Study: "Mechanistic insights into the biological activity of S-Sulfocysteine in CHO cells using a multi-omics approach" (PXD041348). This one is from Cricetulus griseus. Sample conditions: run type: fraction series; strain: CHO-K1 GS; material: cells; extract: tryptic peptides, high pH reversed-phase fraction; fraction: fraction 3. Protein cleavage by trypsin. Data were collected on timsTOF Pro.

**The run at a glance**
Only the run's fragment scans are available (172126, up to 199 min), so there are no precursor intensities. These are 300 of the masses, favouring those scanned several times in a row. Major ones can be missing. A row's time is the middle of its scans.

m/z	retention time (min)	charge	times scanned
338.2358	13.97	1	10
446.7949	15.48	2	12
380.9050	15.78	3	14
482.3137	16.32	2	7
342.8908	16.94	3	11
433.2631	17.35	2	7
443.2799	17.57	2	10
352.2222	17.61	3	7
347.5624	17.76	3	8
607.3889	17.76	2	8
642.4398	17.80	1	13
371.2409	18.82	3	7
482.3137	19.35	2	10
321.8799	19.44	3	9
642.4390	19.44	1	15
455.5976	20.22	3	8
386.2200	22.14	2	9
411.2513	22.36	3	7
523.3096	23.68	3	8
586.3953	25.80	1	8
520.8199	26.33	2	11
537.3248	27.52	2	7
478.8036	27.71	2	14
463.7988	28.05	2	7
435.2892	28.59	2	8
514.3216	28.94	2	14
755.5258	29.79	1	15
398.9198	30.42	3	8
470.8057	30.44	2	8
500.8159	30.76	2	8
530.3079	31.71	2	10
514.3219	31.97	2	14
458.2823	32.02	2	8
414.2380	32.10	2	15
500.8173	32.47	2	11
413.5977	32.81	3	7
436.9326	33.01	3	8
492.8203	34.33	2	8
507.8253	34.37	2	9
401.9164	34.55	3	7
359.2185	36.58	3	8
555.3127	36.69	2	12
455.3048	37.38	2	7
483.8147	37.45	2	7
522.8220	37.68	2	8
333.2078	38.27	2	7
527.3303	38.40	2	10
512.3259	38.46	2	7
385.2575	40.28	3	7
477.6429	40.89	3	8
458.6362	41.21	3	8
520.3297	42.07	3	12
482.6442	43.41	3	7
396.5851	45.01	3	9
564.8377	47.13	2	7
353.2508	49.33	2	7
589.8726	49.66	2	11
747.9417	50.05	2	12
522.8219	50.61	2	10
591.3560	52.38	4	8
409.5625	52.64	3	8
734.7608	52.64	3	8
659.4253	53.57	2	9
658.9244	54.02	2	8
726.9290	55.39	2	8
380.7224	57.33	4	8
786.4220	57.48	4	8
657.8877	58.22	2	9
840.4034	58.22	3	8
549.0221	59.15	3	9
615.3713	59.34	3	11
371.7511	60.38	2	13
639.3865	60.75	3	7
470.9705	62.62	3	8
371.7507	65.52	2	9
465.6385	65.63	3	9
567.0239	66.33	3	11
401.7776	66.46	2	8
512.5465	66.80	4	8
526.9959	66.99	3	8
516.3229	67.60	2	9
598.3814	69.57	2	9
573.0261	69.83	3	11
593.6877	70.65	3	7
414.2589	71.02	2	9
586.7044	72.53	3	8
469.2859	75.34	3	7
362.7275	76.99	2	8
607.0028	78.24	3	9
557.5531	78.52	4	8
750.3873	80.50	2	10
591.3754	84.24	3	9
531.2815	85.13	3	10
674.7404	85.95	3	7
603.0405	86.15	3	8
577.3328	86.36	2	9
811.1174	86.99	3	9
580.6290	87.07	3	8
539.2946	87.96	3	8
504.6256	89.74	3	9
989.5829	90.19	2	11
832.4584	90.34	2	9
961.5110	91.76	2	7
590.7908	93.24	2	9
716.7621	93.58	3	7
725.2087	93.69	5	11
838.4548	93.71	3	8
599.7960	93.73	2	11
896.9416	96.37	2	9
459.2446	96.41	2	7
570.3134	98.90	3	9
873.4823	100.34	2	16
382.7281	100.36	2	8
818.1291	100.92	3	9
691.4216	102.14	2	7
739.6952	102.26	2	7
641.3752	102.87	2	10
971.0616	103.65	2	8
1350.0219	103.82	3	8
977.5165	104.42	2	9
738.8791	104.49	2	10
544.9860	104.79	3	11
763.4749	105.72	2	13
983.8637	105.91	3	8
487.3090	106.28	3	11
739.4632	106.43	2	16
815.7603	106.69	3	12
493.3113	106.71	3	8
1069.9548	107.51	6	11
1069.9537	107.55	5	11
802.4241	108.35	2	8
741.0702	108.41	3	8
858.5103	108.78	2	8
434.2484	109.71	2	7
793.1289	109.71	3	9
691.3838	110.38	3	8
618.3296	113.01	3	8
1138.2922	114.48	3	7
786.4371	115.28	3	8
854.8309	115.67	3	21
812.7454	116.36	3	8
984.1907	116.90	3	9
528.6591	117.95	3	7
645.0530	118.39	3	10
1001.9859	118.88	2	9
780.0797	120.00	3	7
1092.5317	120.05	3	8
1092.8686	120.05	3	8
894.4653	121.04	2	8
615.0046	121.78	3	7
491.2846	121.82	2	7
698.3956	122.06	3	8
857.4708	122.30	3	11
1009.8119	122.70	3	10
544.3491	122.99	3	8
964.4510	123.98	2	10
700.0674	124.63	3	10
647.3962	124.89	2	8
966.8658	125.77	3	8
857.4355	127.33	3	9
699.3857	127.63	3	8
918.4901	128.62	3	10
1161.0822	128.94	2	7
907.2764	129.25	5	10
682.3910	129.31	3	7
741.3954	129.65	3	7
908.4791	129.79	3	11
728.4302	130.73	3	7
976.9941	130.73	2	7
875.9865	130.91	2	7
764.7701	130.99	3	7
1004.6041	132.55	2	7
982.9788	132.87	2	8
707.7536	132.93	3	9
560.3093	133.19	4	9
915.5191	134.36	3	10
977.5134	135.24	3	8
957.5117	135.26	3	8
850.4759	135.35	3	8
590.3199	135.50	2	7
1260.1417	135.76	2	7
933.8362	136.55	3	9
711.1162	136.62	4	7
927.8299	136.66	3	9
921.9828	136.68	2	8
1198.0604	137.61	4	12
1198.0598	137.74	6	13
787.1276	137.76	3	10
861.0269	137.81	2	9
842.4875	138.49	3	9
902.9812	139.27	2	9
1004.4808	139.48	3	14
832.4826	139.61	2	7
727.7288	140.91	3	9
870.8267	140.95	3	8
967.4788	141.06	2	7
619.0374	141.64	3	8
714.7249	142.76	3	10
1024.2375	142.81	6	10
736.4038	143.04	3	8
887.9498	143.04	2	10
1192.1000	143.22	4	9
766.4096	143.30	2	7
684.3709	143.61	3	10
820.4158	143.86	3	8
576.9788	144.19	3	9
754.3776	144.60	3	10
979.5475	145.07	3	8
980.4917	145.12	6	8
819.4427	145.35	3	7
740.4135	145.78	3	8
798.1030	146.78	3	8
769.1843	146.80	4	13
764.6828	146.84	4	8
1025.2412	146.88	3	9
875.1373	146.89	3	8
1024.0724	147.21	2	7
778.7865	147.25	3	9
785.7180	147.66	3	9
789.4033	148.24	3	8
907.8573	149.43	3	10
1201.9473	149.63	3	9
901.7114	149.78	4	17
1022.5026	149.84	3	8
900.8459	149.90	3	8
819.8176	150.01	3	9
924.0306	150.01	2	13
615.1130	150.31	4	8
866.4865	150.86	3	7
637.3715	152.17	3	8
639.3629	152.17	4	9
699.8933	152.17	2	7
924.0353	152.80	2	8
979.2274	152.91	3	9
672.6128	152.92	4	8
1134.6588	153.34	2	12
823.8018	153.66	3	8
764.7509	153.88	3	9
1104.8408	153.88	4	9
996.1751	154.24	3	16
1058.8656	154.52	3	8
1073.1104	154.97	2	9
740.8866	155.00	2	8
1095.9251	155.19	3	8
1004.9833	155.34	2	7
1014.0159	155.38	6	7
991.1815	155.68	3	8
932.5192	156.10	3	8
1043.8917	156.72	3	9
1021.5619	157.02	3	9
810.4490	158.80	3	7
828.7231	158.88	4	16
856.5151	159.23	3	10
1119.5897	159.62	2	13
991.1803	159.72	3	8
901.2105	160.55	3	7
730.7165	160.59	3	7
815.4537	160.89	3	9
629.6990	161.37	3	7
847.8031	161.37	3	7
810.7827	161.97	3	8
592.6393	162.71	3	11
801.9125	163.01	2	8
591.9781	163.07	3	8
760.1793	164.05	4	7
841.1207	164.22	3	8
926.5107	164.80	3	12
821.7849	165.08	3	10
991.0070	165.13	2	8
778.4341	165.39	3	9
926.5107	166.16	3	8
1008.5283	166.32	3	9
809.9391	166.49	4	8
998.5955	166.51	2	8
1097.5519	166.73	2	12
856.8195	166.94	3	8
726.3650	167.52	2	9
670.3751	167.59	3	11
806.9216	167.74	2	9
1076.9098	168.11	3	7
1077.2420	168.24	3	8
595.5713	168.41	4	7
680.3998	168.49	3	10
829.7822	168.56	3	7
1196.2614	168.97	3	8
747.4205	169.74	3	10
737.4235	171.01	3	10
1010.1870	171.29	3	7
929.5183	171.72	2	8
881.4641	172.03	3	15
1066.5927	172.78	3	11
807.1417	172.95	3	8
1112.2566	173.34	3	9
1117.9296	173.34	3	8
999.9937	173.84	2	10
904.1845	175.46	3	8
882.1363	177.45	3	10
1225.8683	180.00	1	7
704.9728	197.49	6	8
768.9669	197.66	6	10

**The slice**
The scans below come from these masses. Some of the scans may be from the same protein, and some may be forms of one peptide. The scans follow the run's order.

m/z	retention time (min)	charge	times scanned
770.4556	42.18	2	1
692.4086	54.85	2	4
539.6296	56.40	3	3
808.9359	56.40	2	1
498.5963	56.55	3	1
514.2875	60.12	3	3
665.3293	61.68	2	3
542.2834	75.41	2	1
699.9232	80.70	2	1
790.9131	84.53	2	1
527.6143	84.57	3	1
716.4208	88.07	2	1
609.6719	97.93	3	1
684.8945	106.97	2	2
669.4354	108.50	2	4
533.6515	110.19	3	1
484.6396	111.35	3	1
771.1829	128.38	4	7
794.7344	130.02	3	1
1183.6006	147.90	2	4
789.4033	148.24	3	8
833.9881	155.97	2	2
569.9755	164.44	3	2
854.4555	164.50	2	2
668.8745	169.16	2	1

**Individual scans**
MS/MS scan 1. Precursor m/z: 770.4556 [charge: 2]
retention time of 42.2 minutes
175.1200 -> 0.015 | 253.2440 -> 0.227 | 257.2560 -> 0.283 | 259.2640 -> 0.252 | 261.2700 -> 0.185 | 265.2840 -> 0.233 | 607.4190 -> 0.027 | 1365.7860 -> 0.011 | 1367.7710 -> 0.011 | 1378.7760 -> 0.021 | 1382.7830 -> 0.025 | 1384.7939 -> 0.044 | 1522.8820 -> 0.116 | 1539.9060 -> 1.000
Ranked matches:
  [+304.2071]-SINNAEK[+304.2071]R - good, 90%
Marked peaks: 175.1200 = y1+, 607.4190 = y2+, 1365.7860 = b7+, 1539.9060 = parent+

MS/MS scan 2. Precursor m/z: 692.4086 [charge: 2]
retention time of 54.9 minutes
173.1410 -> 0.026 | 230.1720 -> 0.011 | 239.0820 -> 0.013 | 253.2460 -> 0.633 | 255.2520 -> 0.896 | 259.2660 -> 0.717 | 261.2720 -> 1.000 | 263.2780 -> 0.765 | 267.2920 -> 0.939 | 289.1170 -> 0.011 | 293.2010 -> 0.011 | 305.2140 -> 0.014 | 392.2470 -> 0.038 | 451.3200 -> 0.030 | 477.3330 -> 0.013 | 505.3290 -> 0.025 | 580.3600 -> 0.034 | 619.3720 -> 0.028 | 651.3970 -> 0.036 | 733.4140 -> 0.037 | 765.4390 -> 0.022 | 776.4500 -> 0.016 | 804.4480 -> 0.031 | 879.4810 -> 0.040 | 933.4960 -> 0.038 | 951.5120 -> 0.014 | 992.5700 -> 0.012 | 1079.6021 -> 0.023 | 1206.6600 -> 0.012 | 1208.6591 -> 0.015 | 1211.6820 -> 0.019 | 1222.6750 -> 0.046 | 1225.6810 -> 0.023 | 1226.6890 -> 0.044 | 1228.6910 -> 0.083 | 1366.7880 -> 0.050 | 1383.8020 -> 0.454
Ranked matches:
  [+304.2071]-SINNAEK[+304.2071] - good, 90%
Marked peaks: 305.2140 = tag ion, 392.2470 = b1+, 451.3200 = y1+, 477.3330 = a2+, 505.3290 = b2+, 580.3600 = y2+, 619.3720 = b3+, 651.3970 = y3+, 733.4140 = b4+, 765.4390 = y4+, 804.4480 = b5+, 879.4810 = y5+, 933.4960 = b6+, 992.5700 = y6+, 1383.8020 = parent+

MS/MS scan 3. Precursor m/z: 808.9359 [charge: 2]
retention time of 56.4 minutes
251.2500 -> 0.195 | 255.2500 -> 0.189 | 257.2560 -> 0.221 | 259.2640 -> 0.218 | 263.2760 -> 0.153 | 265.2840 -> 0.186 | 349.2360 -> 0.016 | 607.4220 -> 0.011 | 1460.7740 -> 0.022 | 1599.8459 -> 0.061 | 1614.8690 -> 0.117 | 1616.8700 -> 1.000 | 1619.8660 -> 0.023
Ranked matches:
  [+304.2071]-EMC[+57.0215]VGEK[+304.2071]R - tentative, 60%
Marked peaks: 607.4220 = y2+, 1616.8700 = parent+

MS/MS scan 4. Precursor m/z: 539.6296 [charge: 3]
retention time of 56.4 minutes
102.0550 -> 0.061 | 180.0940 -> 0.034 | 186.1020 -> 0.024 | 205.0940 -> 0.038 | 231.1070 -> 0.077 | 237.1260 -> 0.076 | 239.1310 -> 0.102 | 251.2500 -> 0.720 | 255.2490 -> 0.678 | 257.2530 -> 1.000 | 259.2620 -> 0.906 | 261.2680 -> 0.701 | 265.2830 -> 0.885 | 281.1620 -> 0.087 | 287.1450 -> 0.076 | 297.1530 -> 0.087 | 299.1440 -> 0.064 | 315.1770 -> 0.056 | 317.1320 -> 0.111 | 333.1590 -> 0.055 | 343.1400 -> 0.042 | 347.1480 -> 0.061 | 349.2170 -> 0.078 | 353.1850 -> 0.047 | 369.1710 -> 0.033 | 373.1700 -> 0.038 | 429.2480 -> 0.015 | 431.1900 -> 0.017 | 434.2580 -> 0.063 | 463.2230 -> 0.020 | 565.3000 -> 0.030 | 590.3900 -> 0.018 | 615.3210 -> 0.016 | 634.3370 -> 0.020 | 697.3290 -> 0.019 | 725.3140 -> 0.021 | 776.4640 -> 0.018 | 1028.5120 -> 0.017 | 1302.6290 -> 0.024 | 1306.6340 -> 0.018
Ranked matches:
  [+304.2071]-EMC[+57.0215]VGEK[+304.2071]R - good, 85%
Marked peaks: 102.0550 = imm. E, 434.2580 = b1+, 565.3000 = b2+, 590.3900 = y2-NH3+, 697.3290 = a3+, 725.3140 = b3+, 776.4640 = y4-NH3+

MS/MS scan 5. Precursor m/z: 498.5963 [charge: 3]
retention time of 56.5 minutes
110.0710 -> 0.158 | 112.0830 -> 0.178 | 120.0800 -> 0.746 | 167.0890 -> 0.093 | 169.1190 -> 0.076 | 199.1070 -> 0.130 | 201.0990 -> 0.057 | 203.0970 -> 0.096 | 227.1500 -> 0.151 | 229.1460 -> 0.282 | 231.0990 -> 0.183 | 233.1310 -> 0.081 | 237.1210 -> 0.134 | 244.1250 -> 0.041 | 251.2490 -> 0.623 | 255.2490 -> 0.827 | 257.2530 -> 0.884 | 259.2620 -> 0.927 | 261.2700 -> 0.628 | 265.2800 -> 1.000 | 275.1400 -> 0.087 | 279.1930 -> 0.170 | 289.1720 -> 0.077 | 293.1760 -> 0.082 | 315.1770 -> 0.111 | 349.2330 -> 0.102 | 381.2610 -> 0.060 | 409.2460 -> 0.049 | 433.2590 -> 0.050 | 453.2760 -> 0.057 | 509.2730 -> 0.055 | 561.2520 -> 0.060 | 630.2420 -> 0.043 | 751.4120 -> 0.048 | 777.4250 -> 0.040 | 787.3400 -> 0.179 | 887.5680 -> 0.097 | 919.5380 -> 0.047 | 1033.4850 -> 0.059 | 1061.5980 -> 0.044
Ranked matches:
  [+304.2071]-RFVPEEC[+57.0215]PR - good, 90%
Marked peaks: 120.0800 = imm. F, 561.2520 = y4+, 787.3400 = y6+, 1033.4850 = y8+

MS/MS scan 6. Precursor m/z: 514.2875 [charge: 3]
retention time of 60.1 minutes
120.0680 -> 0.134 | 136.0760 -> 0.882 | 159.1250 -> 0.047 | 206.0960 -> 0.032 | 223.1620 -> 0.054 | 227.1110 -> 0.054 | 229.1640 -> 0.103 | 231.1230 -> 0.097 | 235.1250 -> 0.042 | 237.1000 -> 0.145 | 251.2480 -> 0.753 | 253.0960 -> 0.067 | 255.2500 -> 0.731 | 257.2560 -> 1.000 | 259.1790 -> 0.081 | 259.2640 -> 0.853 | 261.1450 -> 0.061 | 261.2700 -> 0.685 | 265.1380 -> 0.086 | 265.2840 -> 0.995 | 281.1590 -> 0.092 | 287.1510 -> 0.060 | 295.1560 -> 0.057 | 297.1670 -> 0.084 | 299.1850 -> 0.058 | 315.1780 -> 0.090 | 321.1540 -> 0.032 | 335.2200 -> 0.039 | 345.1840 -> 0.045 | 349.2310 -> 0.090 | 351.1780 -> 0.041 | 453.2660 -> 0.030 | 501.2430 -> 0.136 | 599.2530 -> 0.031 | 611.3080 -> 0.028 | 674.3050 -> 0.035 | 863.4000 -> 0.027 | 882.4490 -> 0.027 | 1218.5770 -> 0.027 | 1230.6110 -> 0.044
Ranked matches: unidentified

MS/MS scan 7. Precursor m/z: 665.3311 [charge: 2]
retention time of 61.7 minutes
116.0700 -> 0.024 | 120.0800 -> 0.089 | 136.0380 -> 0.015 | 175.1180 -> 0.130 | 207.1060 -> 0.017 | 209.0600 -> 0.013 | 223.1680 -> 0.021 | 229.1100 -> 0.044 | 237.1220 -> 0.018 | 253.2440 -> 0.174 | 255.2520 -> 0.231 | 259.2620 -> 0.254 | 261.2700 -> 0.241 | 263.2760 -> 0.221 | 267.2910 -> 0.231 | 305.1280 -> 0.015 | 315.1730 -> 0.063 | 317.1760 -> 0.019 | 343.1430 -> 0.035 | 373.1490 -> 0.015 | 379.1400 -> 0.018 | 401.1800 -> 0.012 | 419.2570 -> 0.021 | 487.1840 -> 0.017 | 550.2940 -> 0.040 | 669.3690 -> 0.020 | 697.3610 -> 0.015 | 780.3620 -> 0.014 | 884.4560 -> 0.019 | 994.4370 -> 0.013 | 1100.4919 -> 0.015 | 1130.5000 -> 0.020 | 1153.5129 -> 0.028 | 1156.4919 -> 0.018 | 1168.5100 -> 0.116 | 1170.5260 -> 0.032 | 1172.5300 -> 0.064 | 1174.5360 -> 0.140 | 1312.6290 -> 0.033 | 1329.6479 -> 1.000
Ranked matches:
  [+304.2071]-NMFTNQDR - good, 90%
Marked peaks: 120.0800 = imm. F, 175.1180 = y1+, 401.1800 = y3-NH3+, 419.2570 = b1+, 550.2940 = b2+, 669.3690 = a3+, 697.3610 = b3+, 780.3620 = y6+, 1329.6479 = parent+

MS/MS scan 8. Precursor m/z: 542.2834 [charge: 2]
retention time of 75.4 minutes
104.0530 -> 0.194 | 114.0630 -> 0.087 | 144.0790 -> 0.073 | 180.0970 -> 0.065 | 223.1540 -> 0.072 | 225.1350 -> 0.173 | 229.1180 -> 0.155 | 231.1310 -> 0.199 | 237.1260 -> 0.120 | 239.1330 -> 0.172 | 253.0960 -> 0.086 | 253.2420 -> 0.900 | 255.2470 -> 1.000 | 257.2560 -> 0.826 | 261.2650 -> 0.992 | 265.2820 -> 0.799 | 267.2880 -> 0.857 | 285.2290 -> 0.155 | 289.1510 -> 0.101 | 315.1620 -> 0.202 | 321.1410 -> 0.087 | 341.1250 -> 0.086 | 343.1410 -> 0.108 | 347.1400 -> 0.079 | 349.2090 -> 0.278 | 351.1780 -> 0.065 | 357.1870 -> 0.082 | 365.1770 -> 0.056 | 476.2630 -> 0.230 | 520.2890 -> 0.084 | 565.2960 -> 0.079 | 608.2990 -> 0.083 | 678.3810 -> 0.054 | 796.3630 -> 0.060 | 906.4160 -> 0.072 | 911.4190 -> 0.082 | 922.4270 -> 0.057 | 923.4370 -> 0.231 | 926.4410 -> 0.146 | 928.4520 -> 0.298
Ranked matches: none found

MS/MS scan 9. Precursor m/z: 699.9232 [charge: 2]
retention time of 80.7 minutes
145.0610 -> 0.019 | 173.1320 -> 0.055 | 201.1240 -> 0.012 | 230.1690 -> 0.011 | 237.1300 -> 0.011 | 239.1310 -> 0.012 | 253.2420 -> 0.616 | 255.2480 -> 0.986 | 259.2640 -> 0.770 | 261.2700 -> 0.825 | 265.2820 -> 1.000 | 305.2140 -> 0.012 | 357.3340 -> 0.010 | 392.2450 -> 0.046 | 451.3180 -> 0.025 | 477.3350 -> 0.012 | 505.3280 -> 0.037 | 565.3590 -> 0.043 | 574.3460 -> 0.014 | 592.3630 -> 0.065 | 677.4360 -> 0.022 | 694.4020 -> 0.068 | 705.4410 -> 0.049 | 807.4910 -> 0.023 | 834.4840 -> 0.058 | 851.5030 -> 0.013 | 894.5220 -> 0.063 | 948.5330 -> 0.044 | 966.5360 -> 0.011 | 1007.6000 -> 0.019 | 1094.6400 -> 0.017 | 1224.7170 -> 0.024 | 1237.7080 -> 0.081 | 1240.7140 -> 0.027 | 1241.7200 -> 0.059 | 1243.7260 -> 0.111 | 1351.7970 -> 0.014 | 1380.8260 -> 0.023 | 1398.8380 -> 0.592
Ranked matches:
  [+304.2071]-SISIENK[+304.2071] - good, 90%
Marked peaks: 305.2140 = tag ion, 392.2450 = b1+, 451.3180 = y1+, 477.3350 = a2+, 505.3280 = b2+, 565.3590 = y2+, 574.3460 = b3-H2O+, 592.3630 = b3+, 694.4020 = y3+, 705.4410 = b4+, 807.4910 = y4+, 834.4840 = b5+, 894.5220 = y5+, 948.5330 = b6+, 1007.6000 = y6+, 1398.8380 = parent+

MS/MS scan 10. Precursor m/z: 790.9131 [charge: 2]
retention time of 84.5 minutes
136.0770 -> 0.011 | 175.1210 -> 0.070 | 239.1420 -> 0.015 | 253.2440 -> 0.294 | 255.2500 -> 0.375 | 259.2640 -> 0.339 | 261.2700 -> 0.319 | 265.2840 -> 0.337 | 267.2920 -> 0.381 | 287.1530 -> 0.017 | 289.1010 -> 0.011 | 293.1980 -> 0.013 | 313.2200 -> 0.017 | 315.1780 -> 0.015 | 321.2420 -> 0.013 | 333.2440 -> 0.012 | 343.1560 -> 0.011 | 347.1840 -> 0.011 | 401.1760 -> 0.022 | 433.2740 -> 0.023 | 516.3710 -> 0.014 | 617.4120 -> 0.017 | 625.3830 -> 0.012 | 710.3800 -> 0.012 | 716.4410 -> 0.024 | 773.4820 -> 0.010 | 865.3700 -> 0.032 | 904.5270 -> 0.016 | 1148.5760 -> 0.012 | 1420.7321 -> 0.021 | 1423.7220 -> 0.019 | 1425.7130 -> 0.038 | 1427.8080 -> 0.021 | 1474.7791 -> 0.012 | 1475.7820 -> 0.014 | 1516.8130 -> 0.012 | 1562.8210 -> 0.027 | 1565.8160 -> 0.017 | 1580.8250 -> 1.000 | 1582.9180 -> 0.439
Ranked matches:
  [+304.2071]-QALVGMC[+57.0215]VNER - fair, 80%
Marked peaks: 175.1210 = y1+, 401.1760 = y3-NH3+, 433.2740 = b1+, 773.4820 = b5+, 865.3700 = y7+, 904.5270 = b6+, 1148.5760 = y10+, 1580.8250 = parent+

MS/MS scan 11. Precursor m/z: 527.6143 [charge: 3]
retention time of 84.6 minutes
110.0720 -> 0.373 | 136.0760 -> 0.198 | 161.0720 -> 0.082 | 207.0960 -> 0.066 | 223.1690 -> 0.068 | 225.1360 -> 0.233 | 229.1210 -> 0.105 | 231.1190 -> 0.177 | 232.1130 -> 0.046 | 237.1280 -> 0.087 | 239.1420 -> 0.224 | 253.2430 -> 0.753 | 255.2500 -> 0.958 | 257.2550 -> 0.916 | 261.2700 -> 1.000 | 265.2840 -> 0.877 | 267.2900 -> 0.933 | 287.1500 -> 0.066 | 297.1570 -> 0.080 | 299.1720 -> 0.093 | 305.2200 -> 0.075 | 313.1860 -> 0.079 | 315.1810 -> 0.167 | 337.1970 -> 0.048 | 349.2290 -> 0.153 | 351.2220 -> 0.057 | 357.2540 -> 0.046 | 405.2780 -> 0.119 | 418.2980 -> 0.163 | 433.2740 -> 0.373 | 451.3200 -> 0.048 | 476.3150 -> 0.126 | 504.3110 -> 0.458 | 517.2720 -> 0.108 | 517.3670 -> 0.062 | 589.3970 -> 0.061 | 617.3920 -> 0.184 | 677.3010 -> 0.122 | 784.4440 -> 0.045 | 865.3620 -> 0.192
Ranked matches:
  [+304.2071]-QALVGMC[+57.0215]VNER - firm, 99%
Marked peaks: 405.2780 = a1+, 433.2740 = b1+, 476.3150 = a2+, 504.3110 = b2+, 517.2720 = y4+, 589.3970 = a3+, 617.3920 = b3+, 677.3010 = y5+, 865.3620 = y7+

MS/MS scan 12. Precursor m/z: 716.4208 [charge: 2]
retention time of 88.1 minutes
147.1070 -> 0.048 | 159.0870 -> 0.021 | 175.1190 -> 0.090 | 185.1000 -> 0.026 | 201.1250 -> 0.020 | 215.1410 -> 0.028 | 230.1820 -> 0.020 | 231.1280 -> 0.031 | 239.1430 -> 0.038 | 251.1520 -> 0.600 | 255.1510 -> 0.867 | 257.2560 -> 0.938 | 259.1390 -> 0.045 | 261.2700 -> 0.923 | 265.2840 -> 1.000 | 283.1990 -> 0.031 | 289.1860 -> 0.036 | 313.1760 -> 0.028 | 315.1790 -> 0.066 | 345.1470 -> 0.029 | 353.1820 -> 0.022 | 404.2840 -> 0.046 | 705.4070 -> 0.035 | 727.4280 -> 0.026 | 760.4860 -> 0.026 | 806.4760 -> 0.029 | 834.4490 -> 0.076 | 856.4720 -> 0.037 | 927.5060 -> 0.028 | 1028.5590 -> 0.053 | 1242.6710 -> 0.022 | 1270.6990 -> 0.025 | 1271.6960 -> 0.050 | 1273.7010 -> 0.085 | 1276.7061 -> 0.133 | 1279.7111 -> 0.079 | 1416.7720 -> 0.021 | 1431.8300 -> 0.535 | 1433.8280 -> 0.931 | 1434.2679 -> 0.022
Ranked matches:
  [+304.2071]-VTAEEFK[+304.2071] - good, 90%
Marked peaks: 404.2840 = b1+, 705.4070 = b4+, 727.4280 = y3+, 834.4490 = b5+, 856.4720 = y4+, 927.5060 = y5+, 1028.5590 = y6+, 1431.8300 = parent+

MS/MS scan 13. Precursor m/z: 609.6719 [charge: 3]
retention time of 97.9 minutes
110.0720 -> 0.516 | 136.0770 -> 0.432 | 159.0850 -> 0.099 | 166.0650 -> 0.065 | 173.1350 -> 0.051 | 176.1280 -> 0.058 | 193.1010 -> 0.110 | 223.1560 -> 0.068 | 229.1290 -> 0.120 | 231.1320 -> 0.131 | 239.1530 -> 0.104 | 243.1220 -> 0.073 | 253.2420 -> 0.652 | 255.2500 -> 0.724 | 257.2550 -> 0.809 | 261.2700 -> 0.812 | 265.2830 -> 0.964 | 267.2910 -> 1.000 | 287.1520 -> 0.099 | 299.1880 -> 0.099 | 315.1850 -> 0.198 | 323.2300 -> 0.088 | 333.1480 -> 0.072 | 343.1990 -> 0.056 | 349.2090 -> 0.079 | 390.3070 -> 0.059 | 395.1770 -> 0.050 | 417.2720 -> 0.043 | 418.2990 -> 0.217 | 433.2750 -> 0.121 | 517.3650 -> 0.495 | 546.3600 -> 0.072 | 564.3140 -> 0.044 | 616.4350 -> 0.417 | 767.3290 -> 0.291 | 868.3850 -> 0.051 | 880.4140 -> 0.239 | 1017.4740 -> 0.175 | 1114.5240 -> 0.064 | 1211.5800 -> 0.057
Ranked matches:
  [+304.2071]-IVVPPHLGYGEEGR - firm, 99%
Marked peaks: 110.0720 = imm. H, 136.0770 = imm. Y, 390.3070 = a1+, 418.2990 = b1+, 517.3650 = b2+, 616.4350 = b3+, 767.3290 = y7+, 880.4140 = y8+, 1017.4740 = y9+, 1114.5240 = y10+, 1211.5800 = y11+

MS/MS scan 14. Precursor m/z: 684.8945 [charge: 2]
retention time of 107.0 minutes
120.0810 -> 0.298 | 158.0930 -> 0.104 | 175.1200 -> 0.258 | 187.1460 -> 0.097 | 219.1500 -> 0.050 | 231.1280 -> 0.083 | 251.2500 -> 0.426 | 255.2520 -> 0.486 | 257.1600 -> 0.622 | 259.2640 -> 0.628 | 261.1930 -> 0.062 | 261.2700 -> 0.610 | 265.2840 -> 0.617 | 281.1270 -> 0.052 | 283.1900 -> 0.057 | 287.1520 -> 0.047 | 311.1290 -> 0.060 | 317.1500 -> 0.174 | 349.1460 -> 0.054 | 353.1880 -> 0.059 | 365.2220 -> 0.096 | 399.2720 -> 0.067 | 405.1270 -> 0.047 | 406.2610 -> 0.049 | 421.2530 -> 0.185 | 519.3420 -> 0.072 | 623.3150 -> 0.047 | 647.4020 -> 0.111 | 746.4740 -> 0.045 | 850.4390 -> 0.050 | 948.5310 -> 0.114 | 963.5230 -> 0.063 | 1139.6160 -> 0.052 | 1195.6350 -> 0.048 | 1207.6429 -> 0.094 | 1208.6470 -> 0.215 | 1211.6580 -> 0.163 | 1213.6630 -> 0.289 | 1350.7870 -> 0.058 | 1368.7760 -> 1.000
Ranked matches:
  [+304.2071]-TIQVSDFVR - firm, 99%
Marked peaks: 120.0810 = imm. F, 158.0930 = y1-NH3+, 175.1200 = y1+, 257.1600 = y2-NH3+, 406.2610 = b1+, 421.2530 = y3+, 519.3420 = b2+, 623.3150 = y5+, 647.4020 = b3+, 746.4740 = b4+, 850.4390 = y7+, 948.5310 = b6+, 963.5230 = y8+, 1368.7760 = parent+

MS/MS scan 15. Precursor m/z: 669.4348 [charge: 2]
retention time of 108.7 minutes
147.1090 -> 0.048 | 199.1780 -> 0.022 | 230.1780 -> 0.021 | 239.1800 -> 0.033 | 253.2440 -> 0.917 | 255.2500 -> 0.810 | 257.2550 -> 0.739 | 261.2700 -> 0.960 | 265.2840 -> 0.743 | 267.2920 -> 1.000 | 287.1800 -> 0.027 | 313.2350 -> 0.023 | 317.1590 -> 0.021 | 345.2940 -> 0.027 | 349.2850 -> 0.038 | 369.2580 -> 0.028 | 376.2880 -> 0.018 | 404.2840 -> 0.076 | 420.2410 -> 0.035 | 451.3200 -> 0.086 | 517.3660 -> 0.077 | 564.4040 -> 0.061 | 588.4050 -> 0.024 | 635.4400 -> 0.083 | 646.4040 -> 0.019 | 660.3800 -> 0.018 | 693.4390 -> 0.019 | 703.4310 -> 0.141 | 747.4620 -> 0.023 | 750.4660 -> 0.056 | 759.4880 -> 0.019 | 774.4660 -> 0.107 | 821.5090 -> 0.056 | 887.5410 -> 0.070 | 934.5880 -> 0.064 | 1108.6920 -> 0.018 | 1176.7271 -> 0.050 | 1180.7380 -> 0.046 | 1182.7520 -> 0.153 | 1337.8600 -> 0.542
Ranked matches:
  [+304.2071]-VLADALK[+304.2071] - good, 90%
Marked peaks: 376.2880 = a1+, 404.2840 = b1+, 451.3200 = y1+, 517.3660 = b2+, 564.4040 = y2+, 588.4050 = b3+, 635.4400 = y3+, 703.4310 = b4+, 750.4660 = y4+, 774.4660 = b5+, 821.5090 = y5+, 934.5880 = y6+, 1337.8600 = parent+

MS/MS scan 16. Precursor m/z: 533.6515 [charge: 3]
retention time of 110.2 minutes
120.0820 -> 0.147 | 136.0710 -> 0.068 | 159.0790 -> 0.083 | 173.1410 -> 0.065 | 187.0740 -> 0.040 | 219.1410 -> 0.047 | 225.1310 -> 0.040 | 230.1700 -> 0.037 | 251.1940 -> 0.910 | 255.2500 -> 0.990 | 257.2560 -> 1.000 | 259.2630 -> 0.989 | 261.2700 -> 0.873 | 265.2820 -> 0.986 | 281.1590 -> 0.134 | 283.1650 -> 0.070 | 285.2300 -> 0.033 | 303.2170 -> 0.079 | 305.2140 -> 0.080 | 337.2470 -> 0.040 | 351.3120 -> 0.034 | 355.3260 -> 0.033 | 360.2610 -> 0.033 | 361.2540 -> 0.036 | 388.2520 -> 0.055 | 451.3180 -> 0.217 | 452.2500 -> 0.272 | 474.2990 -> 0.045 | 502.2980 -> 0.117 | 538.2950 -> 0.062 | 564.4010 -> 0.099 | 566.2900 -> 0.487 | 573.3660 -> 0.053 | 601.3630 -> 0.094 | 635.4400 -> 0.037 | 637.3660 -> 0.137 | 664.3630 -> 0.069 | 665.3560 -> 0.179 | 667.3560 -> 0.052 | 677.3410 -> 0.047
Compared with scan 15, the neutral mass is about 261.08 Da heavier. Recurring here: scan 15's y1+, y2+ and y3+. Moved by the same mass: that scan's b1+ to 665.3560 (b3+ here).
Ranked matches:
  [+304.2071]-M[+15.9949]NVLADALK[+304.2071] - firm, 99%
Marked peaks: 305.2140 = tag ion, 451.3180 = y1+, 452.2500 = b1+, 538.2950 = a2+, 564.4010 = y2+, 566.2900 = b2+, 601.3630 = b3-CH4SO+, 635.4400 = y3+, 637.3660 = a3+, 665.3560 = b3+

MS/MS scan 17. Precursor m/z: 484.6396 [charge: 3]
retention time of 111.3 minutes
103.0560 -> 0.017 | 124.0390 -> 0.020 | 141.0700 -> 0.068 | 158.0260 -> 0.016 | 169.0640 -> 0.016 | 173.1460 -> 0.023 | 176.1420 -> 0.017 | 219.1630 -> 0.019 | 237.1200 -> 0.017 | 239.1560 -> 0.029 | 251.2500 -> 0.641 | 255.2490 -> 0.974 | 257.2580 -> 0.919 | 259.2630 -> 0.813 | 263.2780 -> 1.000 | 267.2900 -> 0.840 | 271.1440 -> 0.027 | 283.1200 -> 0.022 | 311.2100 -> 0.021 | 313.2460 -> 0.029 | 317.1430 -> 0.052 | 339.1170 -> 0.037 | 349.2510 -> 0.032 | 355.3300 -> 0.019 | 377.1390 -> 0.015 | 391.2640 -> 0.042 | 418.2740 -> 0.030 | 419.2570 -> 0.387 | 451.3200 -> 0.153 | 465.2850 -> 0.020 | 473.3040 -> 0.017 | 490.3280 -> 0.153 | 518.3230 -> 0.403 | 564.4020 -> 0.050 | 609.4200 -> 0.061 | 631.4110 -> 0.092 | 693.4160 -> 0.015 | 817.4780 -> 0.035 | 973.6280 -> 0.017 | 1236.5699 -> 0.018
Compared with scan 15, this peptide measures about 114.04 Da heavier. The peaks in common include scan 15's y1+ and y2+. Moved by the same mass: scan 15's b1+ to 518.3230 (b2+ here), b2+ to 631.4110 (b3+ here), b4+ to 817.4780 (b5+ here).
Ranked matches:
  [+304.2071]-NVLADALK[+304.2071] - firm, 99%
Marked peaks: 391.2640 = a1+, 419.2570 = b1+, 451.3200 = y1+, 490.3280 = a2+, 518.3230 = b2+, 564.4020 = y2+, 631.4110 = b3+, 817.4780 = b5+

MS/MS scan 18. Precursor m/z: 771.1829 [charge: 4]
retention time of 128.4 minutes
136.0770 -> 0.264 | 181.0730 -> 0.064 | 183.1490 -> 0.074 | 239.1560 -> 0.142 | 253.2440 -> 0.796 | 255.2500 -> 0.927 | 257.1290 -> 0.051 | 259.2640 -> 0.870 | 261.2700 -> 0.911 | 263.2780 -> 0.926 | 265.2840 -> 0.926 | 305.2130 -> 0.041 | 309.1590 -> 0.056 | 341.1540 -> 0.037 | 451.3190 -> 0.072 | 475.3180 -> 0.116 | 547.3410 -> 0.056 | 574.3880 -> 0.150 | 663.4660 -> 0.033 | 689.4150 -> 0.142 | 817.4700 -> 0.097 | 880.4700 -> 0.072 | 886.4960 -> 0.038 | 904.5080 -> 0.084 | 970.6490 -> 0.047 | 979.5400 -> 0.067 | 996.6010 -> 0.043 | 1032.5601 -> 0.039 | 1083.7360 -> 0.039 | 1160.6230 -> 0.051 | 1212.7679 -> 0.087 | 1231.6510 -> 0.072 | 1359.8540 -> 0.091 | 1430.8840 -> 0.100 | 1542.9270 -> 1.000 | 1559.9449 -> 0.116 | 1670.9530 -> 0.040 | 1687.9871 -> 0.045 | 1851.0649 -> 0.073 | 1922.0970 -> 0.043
Ranked matches:
  [+304.2071]-GIVDQSQQAYQEAFEISK[+304.2071]K[+304.2071] - firm, 99%
Marked peaks: 136.0770 = imm. Y, 305.2130 = tag ion, 451.3190 = y1+, 475.3180 = b2+, 574.3880 = b3+, 689.4150 = b4+, 817.4700 = b5+, 886.4960 = b6-H2O+, 904.5080 = b6+, 970.6490 = y3+, 1032.5601 = b7+, 1083.7360 = y4+, 1160.6230 = b8+, 1212.7679 = y5+, 1231.6510 = b9+, 1359.8540 = y6+, 1430.8840 = y7+, 1542.9270 = y8-NH3+, 1559.9449 = y8+, 1670.9530 = y9-NH3+, 1687.9871 = y9+, 1851.0649 = y10+, 1922.0970 = y11+

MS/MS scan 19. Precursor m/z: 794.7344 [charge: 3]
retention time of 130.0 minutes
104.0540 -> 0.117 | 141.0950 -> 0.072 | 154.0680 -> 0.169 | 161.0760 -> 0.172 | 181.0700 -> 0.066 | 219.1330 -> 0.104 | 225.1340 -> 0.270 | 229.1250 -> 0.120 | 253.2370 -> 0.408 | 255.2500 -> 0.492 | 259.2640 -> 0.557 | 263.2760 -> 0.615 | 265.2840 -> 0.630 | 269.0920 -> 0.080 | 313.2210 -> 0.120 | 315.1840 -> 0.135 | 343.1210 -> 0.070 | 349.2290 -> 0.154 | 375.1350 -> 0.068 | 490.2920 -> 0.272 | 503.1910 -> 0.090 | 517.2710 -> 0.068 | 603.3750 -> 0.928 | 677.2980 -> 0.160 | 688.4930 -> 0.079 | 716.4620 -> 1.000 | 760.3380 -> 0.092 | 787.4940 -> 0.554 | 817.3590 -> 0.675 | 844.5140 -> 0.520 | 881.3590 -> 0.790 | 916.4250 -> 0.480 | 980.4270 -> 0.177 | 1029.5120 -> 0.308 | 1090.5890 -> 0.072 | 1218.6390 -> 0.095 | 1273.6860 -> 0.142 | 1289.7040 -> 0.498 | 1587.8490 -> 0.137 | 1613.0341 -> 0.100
Ranked matches:
  [+304.2071]-GQLIAGMDQALVGM[+15.9949]C[+57.0215]VNER - firm, 99%
Marked peaks: 104.0540 = imm. M, 490.2920 = b2+, 503.1910 = internal-C[+57.0215]VNE, 517.2710 = y4+, 603.3750 = b3+, 677.2980 = y5+, 716.4620 = b4+, 760.3380 = y6-CH4SO+, 787.4940 = b5+, 817.3590 = y7-CH4SO+, 844.5140 = b6+, 881.3590 = y7+, 916.4250 = y8-CH4SO+, 980.4270 = y8+, 1029.5120 = y9-CH4SO+, 1090.5890 = b8+, 1218.6390 = b9+

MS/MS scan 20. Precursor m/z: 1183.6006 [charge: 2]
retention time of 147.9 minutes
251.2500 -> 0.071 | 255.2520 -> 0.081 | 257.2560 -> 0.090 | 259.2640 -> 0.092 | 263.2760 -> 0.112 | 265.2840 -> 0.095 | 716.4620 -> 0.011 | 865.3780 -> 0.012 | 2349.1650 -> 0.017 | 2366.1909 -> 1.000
Ranked matches:
  [+304.2071]-GQLIAGMDQALVGMC[+57.0215]VNER - tentative, 60%
Marked peaks: 716.4620 = b4+, 865.3780 = y7+, 2366.1909 = parent+

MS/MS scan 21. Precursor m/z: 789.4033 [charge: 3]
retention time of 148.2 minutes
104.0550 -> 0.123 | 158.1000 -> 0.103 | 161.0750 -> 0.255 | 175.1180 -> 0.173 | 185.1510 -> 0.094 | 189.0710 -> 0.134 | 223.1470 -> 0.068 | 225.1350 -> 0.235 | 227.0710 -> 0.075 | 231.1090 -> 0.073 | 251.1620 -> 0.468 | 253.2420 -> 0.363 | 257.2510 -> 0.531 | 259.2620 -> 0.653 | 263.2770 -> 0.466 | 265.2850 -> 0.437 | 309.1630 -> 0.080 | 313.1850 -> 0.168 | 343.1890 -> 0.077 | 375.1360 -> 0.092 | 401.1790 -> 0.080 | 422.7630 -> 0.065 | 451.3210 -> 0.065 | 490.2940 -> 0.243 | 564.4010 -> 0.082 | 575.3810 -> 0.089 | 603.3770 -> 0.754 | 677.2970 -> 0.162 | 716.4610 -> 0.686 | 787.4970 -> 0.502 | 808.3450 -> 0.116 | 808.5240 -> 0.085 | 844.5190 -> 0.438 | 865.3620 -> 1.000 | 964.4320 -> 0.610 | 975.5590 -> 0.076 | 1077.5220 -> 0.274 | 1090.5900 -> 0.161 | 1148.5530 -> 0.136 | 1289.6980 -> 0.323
Relative to scan 19, this peptide measures about 15.99 Da lighter. The peaks in common include scan 19's b2+, b3+, b4+, b5+, b6+, b8+ and y5+. Shifted by that mass: that scan's y7+ to 865.3620, y8+ to 964.4320.
Ranked matches:
  [+304.2071]-GQLIAGMDQALVGMC[+57.0215]VNER - firm, 99%
Marked peaks: 175.1180 = y1+, 313.1850 = internal-QAL, 401.1790 = y3-NH3+, 490.2940 = b2+, 575.3810 = a3+, 603.3770 = b3+, 677.2970 = y5+, 716.4610 = b4+, 787.4970 = b5+, 808.3450 = y6+, 844.5190 = b6+, 865.3620 = y7+, 964.4320 = y8+, 975.5590 = b7+, 1077.5220 = y9+, 1090.5900 = b8+, 1148.5530 = y10+

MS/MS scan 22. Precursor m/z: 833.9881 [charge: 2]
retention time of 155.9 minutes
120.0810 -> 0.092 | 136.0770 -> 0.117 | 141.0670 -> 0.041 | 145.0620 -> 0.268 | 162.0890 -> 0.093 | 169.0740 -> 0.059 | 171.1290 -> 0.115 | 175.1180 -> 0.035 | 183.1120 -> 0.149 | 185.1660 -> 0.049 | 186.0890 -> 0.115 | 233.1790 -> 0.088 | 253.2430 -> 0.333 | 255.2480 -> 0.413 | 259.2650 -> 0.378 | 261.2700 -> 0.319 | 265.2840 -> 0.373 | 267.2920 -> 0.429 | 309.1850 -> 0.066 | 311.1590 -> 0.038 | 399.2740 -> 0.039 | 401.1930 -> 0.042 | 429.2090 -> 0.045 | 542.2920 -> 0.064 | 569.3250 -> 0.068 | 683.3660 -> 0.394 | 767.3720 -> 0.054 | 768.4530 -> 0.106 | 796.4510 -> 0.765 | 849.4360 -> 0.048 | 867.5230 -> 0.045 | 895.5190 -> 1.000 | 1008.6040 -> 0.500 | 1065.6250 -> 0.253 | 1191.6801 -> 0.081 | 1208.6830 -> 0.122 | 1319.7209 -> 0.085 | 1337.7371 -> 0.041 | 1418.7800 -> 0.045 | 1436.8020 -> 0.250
Ranked matches:
  [+304.2071]-TYNIVLGSGQVVL - firm, 99%
Marked peaks: 136.0770 = imm. Y, 145.0620 = internal-GS, 186.0890 = internal-GQ, 569.3250 = b2+, 683.3660 = b3+, 768.4530 = a4+, 796.4510 = b4+, 867.5230 = a5+, 895.5190 = b5+, 1008.6040 = b6+, 1065.6250 = b7+, 1319.7209 = b10-H2O+, 1337.7371 = b10+, 1436.8020 = b11+

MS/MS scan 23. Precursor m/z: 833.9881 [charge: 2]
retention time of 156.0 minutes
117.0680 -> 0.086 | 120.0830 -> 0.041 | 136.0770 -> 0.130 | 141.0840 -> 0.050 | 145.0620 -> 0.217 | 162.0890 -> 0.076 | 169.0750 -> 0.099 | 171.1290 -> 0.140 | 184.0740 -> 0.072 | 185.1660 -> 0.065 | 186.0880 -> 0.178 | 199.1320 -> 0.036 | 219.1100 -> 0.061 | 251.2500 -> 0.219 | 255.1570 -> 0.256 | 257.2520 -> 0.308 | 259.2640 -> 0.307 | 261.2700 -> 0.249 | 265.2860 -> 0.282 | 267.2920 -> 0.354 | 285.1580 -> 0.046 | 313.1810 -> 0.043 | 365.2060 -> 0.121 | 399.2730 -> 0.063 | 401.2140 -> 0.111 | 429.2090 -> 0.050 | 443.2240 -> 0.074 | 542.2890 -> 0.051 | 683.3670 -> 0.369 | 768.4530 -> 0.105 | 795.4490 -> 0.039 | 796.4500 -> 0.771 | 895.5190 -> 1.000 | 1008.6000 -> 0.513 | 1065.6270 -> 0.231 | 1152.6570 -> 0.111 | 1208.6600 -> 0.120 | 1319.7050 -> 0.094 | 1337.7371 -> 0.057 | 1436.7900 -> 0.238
Same precursor as scan 22 and at about the same time. Recurring here: that scan's b3+, b4+, b5+, b6+, b7+ and b10+.
Ranked matches:
  [+304.2071]-TYNIVLGSGQVVL - firm, 99%
Marked peaks: 136.0770 = imm. Y, 145.0620 = internal-GS, 186.0880 = internal-GQ, 683.3670 = b3+, 768.4530 = a4+, 796.4500 = b4+, 895.5190 = b5+, 1008.6000 = b6+, 1065.6270 = b7+, 1152.6570 = b8+, 1337.7371 = b10+

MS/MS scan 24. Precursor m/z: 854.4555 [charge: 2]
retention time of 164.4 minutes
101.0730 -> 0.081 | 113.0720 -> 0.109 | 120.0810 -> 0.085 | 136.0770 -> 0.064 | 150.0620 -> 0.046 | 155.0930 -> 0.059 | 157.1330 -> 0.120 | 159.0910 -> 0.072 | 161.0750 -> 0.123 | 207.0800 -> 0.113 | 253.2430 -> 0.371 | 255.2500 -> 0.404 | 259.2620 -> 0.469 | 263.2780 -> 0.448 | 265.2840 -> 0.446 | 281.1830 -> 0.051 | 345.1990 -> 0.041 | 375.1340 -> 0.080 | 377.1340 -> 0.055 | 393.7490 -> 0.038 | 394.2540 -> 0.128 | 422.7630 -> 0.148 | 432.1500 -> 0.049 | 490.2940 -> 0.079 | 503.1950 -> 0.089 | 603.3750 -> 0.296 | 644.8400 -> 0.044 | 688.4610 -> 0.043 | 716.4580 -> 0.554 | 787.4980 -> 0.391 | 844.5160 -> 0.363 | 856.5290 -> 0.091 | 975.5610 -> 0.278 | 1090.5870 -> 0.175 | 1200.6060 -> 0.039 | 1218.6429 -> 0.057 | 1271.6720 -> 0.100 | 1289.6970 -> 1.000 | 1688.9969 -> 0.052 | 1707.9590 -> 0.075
Against scan 21, this peptide measures about 658.29 Da lighter. Shared peaks include scan 21's b2+, b3+, b4+, b5+, b6+, b7+ and b8+.
Ranked matches:
  [+304.2071]-GQLIAGMDQALVGM - firm, 99%
Marked peaks: 207.0800 = y2+, 375.1340 = internal-MDQ, 490.2940 = b2+, 603.3750 = b3+, 716.4580 = b4+, 787.4980 = b5+, 844.5160 = b6+, 975.5610 = b7+, 1090.5870 = b8+, 1200.6060 = y12-H2O+, 1218.6429 = b9+, 1271.6720 = b10-H2O+, 1289.6970 = b10+

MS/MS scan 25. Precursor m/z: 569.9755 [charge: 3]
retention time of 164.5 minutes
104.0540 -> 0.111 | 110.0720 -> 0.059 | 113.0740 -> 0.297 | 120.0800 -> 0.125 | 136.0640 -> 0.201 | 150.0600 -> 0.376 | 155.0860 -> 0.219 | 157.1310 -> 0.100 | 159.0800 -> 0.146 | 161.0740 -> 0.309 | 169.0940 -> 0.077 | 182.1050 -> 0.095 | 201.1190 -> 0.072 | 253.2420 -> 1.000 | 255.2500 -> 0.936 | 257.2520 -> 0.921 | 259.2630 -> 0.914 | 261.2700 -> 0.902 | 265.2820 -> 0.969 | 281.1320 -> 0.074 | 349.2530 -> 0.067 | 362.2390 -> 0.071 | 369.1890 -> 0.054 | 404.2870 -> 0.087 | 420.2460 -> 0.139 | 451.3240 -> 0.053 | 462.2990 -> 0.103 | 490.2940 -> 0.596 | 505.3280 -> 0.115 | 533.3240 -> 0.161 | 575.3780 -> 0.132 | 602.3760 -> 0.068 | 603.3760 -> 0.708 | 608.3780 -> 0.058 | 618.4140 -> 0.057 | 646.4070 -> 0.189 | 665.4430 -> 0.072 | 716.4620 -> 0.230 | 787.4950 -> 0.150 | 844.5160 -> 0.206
The same neutral mass as scan 24, at another charge and at about the same time. Shared peaks include scan 24's b2+, b3+, b4+, b5+ and b6+.
Ranked matches:
  [+304.2071]-GQLIAGMDQALVGM - firm, 99%
Marked peaks: 104.0540 = imm. M, 150.0600 = y1+, 362.2390 = b1+, 462.2990 = a2+, 490.2940 = b2+, 575.3780 = a3+, 603.3760 = b3+, 716.4620 = b4+, 787.4950 = b5+, 844.5160 = b6+

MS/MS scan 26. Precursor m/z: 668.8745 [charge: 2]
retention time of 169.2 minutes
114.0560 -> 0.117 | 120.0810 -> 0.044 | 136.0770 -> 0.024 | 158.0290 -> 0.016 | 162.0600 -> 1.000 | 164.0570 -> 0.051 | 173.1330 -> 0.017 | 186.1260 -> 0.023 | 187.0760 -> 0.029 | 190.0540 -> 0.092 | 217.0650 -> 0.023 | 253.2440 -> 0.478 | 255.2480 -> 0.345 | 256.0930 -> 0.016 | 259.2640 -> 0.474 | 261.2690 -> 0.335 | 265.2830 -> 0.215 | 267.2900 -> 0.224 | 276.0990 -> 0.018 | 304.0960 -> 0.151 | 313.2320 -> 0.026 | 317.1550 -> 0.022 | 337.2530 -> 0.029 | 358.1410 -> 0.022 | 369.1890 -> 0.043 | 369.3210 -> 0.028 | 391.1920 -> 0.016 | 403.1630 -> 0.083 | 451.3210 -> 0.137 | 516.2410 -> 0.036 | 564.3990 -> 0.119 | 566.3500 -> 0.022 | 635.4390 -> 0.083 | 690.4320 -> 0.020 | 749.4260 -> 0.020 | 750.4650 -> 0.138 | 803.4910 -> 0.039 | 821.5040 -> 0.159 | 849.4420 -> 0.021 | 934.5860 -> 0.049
Relative to scan 16, this peptide measures about 262.20 Da lighter. Shared peaks include that scan's y1+, y2+ and y3+. Moved by the same mass: scan 16's b1+ to 190.0540, b2+ to 304.0960, b3+ to 403.1630.
Ranked matches:
  [+42.0106]-M[+15.9949]NVLADALK[+304.2071] - firm, 99%
Marked peaks: 162.0600 = a1+, 190.0540 = b1+, 276.0990 = a2+, 304.0960 = b2+, 403.1630 = b3+, 451.3210 = y1+, 516.2410 = b4+, 564.3990 = y2+, 635.4390 = y3+, 750.4650 = y4+, 803.4910 = y5-H2O+, 821.5040 = y5+, 934.5860 = y6+

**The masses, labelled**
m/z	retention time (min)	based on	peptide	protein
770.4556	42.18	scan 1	[+304.2071]-SINNAEK[+304.2071]R	Small ribosomal subunit protein uS8 (G3IKE2)
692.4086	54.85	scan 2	[+304.2071]-SINNAEK[+304.2071]	Small ribosomal subunit protein uS8 (G3IKE2)
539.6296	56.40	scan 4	[+304.2071]-EMC[+57.0215]VGEK[+304.2071]R	Fkbp9
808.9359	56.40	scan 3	[+304.2071]-EMC[+57.0215]VGEK[+304.2071]R (uncertain)	Fkbp9, if the peptide is right
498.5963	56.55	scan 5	[+304.2071]-RFVPEEC[+57.0215]PR	Fkbp9
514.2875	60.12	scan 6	not assigned	-
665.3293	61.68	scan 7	[+304.2071]-NMFTNQDR	Fkbp9
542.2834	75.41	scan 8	not assigned	-
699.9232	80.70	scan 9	[+304.2071]-SISIENK[+304.2071]	Fkbp9
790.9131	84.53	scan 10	[+304.2071]-QALVGMC[+57.0215]VNER (uncertain)	Fkbp9, if the peptide is right
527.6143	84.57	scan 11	[+304.2071]-QALVGMC[+57.0215]VNER	Fkbp9
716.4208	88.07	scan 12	[+304.2071]-VTAEEFK[+304.2071]	Fkbp9
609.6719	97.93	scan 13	[+304.2071]-IVVPPHLGYGEEGR	Fkbp9
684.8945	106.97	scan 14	[+304.2071]-TIQVSDFVR	Fkbp9
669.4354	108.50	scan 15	[+304.2071]-VLADALK[+304.2071]	Small ribosomal subunit protein uS8 (G3IKE2)
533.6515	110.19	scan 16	[+304.2071]-M[+15.9949]NVLADALK[+304.2071]	Small ribosomal subunit protein uS8 (G3IKE2)
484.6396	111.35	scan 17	[+304.2071]-NVLADALK[+304.2071]	Small ribosomal subunit protein uS8 (G3IKE2)
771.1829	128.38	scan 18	[+304.2071]-GIVDQSQQAYQEAFEISK[+304.2071]K[+304.2071]	Ywhaz
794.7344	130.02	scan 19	[+304.2071]-GQLIAGMDQALVGM[+15.9949]C[+57.0215]VNER	Fkbp9
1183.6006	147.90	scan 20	[+304.2071]-GQLIAGMDQALVGMC[+57.0215]VNER (uncertain)	Fkbp9, if the peptide is right
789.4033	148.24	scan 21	[+304.2071]-GQLIAGMDQALVGMC[+57.0215]VNER	Fkbp9
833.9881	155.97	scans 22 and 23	[+304.2071]-TYNIVLGSGQVVL	Fkbp9
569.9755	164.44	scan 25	[+304.2071]-GQLIAGMDQALVGM	Fkbp9
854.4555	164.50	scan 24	[+304.2071]-GQLIAGMDQALVGM	Fkbp9
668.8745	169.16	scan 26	[+42.0106]-M[+15.9949]NVLADALK[+304.2071]	Small ribosomal subunit protein uS8 (G3IKE2)

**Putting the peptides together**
- Scans 1, 2, 15, 16, 17 and 26: 5 peptides of Small ribosomal subunit protein uS8 (LOC100764272, G3IKE2). These scans cover residues 4-20 of its 130 residues.
- Scans 4, 5, 7, 9, 11, 12, 13, 14, 19, 21, 22, 23, 24 and 25: 11 peptides of peptidylprolyl isomerase (Fkbp9, G3HMQ0). These scans cover residues 41-49, 88-106, 162-170, 259-265, 333-346, 415-427, 435-442, 540-547 and 553-559 of its 570 residues. Scans 3, 10 and 20 may belong here too.